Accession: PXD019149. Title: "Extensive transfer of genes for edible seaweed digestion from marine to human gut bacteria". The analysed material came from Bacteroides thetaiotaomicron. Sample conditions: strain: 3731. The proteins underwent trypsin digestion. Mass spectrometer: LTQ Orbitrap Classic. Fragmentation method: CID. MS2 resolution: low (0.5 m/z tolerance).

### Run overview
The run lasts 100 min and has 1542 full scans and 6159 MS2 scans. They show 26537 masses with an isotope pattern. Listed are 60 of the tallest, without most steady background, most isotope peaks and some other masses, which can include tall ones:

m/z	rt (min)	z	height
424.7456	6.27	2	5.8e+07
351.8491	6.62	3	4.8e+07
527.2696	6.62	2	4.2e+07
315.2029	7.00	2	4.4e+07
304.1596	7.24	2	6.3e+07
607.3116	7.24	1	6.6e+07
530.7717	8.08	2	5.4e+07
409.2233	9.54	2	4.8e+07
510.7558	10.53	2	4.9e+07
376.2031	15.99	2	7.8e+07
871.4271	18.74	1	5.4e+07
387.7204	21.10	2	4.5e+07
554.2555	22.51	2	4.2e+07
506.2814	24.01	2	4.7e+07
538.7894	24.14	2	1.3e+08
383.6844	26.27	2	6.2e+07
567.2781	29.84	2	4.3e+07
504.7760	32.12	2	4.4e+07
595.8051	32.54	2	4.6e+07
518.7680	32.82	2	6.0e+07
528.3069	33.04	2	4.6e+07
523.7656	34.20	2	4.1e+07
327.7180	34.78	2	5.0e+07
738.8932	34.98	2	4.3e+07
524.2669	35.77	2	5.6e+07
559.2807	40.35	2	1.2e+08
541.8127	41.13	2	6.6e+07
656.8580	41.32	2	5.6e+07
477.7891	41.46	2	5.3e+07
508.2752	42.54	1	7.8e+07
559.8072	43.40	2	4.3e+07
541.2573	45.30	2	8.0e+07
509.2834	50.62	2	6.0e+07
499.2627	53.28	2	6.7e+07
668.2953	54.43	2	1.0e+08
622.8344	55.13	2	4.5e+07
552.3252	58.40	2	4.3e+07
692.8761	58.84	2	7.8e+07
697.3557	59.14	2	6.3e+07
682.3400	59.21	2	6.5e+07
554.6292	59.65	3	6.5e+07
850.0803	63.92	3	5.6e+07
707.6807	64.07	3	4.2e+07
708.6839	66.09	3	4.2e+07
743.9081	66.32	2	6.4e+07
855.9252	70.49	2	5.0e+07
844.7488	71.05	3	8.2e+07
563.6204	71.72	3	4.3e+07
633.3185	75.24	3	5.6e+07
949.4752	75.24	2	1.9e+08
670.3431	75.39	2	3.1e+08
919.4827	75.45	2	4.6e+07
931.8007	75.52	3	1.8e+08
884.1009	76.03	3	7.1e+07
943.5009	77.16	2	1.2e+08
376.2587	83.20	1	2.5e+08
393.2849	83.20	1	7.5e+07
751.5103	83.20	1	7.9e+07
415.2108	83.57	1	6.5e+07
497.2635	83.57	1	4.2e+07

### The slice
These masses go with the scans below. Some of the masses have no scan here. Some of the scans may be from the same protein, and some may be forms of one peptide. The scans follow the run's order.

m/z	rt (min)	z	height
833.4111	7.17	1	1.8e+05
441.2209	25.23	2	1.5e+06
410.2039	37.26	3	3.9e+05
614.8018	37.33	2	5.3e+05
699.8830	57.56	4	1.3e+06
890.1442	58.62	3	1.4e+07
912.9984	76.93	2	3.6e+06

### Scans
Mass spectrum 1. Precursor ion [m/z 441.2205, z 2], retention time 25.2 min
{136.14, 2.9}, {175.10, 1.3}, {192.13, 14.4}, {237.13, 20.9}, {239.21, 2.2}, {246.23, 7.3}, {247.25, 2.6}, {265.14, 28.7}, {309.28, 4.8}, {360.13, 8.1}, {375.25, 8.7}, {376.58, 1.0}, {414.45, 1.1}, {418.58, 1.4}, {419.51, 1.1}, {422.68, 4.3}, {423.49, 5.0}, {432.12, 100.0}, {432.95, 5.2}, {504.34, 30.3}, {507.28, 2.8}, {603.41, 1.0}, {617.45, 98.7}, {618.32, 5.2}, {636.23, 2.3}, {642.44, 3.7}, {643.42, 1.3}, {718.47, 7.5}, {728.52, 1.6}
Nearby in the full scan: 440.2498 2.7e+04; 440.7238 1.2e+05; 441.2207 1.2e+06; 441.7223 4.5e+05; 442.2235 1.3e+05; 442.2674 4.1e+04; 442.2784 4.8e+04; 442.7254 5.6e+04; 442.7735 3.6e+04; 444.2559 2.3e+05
Sequence: YTIEEAR
Estimated confidence: toss-up
Alternatives: YTLEEAR - toss-up
I/L variants: identical fragment masses.
Protein: beta-N-acetylhexosaminidase (GAN75_04875, A0A7J5K2Y1)
Explained peaks for the first candidate:
175.10: y_1
237.13: a_2
246.23: y_2
265.14: b_2
309.28: y_5++
360.13: b_3-H2O or y_6++
375.25: y_3
432.12: precursor-H2O++
504.34: y_4
507.28: b_4
617.45: y_5
636.23: b_5
718.47: y_6

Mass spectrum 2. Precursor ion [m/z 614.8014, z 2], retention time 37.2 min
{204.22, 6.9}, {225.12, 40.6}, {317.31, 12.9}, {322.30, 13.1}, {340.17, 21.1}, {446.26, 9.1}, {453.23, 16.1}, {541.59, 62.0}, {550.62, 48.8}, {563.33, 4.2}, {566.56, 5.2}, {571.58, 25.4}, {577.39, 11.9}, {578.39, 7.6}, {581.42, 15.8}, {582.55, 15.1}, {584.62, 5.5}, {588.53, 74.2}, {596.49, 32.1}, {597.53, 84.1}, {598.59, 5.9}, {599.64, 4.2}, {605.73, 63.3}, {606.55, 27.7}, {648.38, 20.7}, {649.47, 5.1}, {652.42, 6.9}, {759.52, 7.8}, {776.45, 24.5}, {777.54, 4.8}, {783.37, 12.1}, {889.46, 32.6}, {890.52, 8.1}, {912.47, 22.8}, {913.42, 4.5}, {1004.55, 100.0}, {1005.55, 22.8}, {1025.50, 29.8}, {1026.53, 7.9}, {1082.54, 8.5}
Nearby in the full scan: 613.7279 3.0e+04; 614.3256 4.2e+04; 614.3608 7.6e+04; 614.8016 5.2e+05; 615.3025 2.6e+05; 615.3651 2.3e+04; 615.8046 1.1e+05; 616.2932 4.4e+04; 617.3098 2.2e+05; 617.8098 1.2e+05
Sequence: SHDLQAMEIGK
Estimated confidence: near certain
Protein: Beta-D-galactosidase (tabA, A0A174R2Q3)
Explained peaks:
204.22: y_2
225.12: b_2
317.31: y_3
322.30: b_3-H2O
340.17: b_3
446.26: y_4
453.23: b_4
563.33: b_5-H2O
571.58: y_10++
577.39: y_5
581.42: b_5
605.73: precursor-H2O++
648.38: y_6
649.47: y_6 iso1
652.42: b_6
759.52: y_7-NH3
776.45: y_7
777.54: y_7 iso1
783.37: b_7
889.46: y_8
890.52: y_8 iso1
912.47: b_8
913.42: b_8 iso1
1004.55: y_9
1005.55: y_9 iso1
1025.50: b_9
1026.53: b_9 iso1
1082.54: b_10

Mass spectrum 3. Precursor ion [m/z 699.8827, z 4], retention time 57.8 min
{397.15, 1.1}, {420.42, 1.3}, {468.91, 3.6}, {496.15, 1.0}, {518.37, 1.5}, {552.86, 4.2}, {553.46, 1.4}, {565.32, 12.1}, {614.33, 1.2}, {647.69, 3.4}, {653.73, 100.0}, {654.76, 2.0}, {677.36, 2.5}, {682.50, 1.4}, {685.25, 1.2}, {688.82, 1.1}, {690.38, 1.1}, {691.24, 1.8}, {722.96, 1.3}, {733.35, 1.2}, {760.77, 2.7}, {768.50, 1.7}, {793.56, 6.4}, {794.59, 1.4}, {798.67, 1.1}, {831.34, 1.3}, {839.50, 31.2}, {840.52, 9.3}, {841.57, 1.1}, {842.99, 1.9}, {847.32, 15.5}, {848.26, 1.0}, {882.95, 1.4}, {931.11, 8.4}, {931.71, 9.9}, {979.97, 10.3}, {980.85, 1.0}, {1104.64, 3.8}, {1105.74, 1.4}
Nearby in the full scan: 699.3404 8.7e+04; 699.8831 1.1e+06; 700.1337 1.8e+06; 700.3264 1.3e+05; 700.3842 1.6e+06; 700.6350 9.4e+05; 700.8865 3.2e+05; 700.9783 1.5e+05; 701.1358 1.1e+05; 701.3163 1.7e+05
Sequence: KAAEEAPAAPPAPPAPTKEEVLLTEIR
Estimated confidence: near certain
Protein: Large-conductance mechanosensitive channel (mscL, Q89ZV7)
Explained peaks:
468.91: b_10++
552.86: b_12++
565.32: y_15+++
653.73: y_18+++
677.36: y_19+++
760.77: b_23+++
839.50: b_9
840.52: b_9 iso1
847.32: y_15++
931.11: y_17++
979.97: y_18++
1104.64: b_12
1105.74: b_12 iso1

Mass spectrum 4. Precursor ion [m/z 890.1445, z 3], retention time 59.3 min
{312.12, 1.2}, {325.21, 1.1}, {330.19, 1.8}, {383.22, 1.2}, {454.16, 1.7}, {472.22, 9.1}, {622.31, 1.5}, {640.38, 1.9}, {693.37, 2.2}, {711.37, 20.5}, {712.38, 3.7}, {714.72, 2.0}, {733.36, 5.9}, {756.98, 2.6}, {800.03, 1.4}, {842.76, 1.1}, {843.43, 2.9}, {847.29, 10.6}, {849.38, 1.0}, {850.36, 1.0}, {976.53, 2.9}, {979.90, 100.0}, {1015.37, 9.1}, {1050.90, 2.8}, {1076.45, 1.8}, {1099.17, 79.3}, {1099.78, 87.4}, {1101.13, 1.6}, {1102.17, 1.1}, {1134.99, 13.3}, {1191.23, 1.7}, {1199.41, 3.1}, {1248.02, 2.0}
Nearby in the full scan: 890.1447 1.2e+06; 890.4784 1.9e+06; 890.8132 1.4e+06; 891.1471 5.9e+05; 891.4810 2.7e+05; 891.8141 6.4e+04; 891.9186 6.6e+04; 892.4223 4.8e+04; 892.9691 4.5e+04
Compared with scan 3, the neutral mass is about 128.09 Da lighter. Shared peaks include scan 3's y_15++ and y_18++. Moved by the same mass: that scan's b_9 to 711.37 (b_8 here), b_12 to 976.53 (b_11 here).
Sequence: AAEEAPAAPPAPPAPTKEEVLLTEIR
Estimated confidence: near certain
Protein: Large-conductance mechanosensitive channel (mscL, Q89ZV7)
Explained peaks:
472.22: b_5
693.37: b_8-H2O
711.37: b_8
712.38: b_8 iso1
714.72: y_12++
733.36: y_21+++
756.98: y_22+++
843.43: y_7
847.29: y_15++
976.53: b_11
979.90: y_18++
1015.37: y_19++
1050.90: y_20++
1099.17: y_21++
1134.99: y_22++
1199.41: y_23++
1248.02: b_25++

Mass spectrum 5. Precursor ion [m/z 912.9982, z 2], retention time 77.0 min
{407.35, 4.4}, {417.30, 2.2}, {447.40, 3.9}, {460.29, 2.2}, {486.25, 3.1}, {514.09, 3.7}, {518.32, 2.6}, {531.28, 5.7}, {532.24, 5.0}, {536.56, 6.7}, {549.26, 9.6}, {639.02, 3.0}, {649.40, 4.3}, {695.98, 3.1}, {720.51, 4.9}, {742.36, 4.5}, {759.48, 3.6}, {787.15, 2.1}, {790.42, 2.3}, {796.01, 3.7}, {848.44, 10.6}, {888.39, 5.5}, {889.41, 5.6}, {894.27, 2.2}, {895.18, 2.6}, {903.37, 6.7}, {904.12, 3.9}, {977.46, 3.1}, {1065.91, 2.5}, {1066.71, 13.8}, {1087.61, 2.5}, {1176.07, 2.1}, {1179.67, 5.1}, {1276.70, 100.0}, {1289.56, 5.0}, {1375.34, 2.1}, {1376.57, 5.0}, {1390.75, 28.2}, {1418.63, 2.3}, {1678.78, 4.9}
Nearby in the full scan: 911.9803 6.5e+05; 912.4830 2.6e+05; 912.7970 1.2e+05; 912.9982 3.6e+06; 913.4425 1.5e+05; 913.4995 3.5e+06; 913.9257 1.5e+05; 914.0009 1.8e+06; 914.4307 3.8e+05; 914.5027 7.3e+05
Sequence: YASLNPLFAQAIEFLK
Estimated confidence: near certain
Protein: Beta-D-galactosidase (tabA, A0A174R2Q3)
Explained peaks:
417.30: b_4-H2O
460.29: y_8++
518.32: y_4-H2O
531.28: b_5-H2O
549.26: b_5
639.02: y_11++
649.40: y_5
695.98: y_12++
720.51: y_6
742.36: b_7-NH3
759.48: b_7
796.01: y_14++
848.44: y_7
888.39: b_8-H2O
889.41: b_8-NH3
977.46: b_9
1066.71: y_9
1087.61: b_10-H2O
1179.67: y_10
1276.70: y_11
1289.56: b_12
1390.75: y_12
1418.63: b_13
1678.78: b_15

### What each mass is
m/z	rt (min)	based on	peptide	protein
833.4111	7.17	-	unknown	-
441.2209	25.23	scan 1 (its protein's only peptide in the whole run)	YTIEEAR (I or L uncertain)	beta-N-acetylhexosaminidase (A0A7J5K2Y1) (rests on one peptide)
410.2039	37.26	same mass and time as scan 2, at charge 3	SHDLQAMEIGK	tabA
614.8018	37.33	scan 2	SHDLQAMEIGK	tabA
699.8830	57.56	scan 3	KAAEEAPAAPPAPPAPTKEEVLLTEIR	mscL
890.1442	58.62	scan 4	AAEEAPAAPPAPPAPTKEEVLLTEIR	mscL
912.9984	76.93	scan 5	YASLNPLFAQAIEFLK	tabA

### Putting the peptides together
- Scans 2 and 5: 2 peptides of Beta-D-galactosidase (tabA, A0A174R2Q3). These scans cover residues 12-38 of its 148 residues.
- Scans 3 and 4: 2 peptides of Large-conductance mechanosensitive channel (mscL, Q89ZV7). These scans cover residues 115-141 of its 148 residues.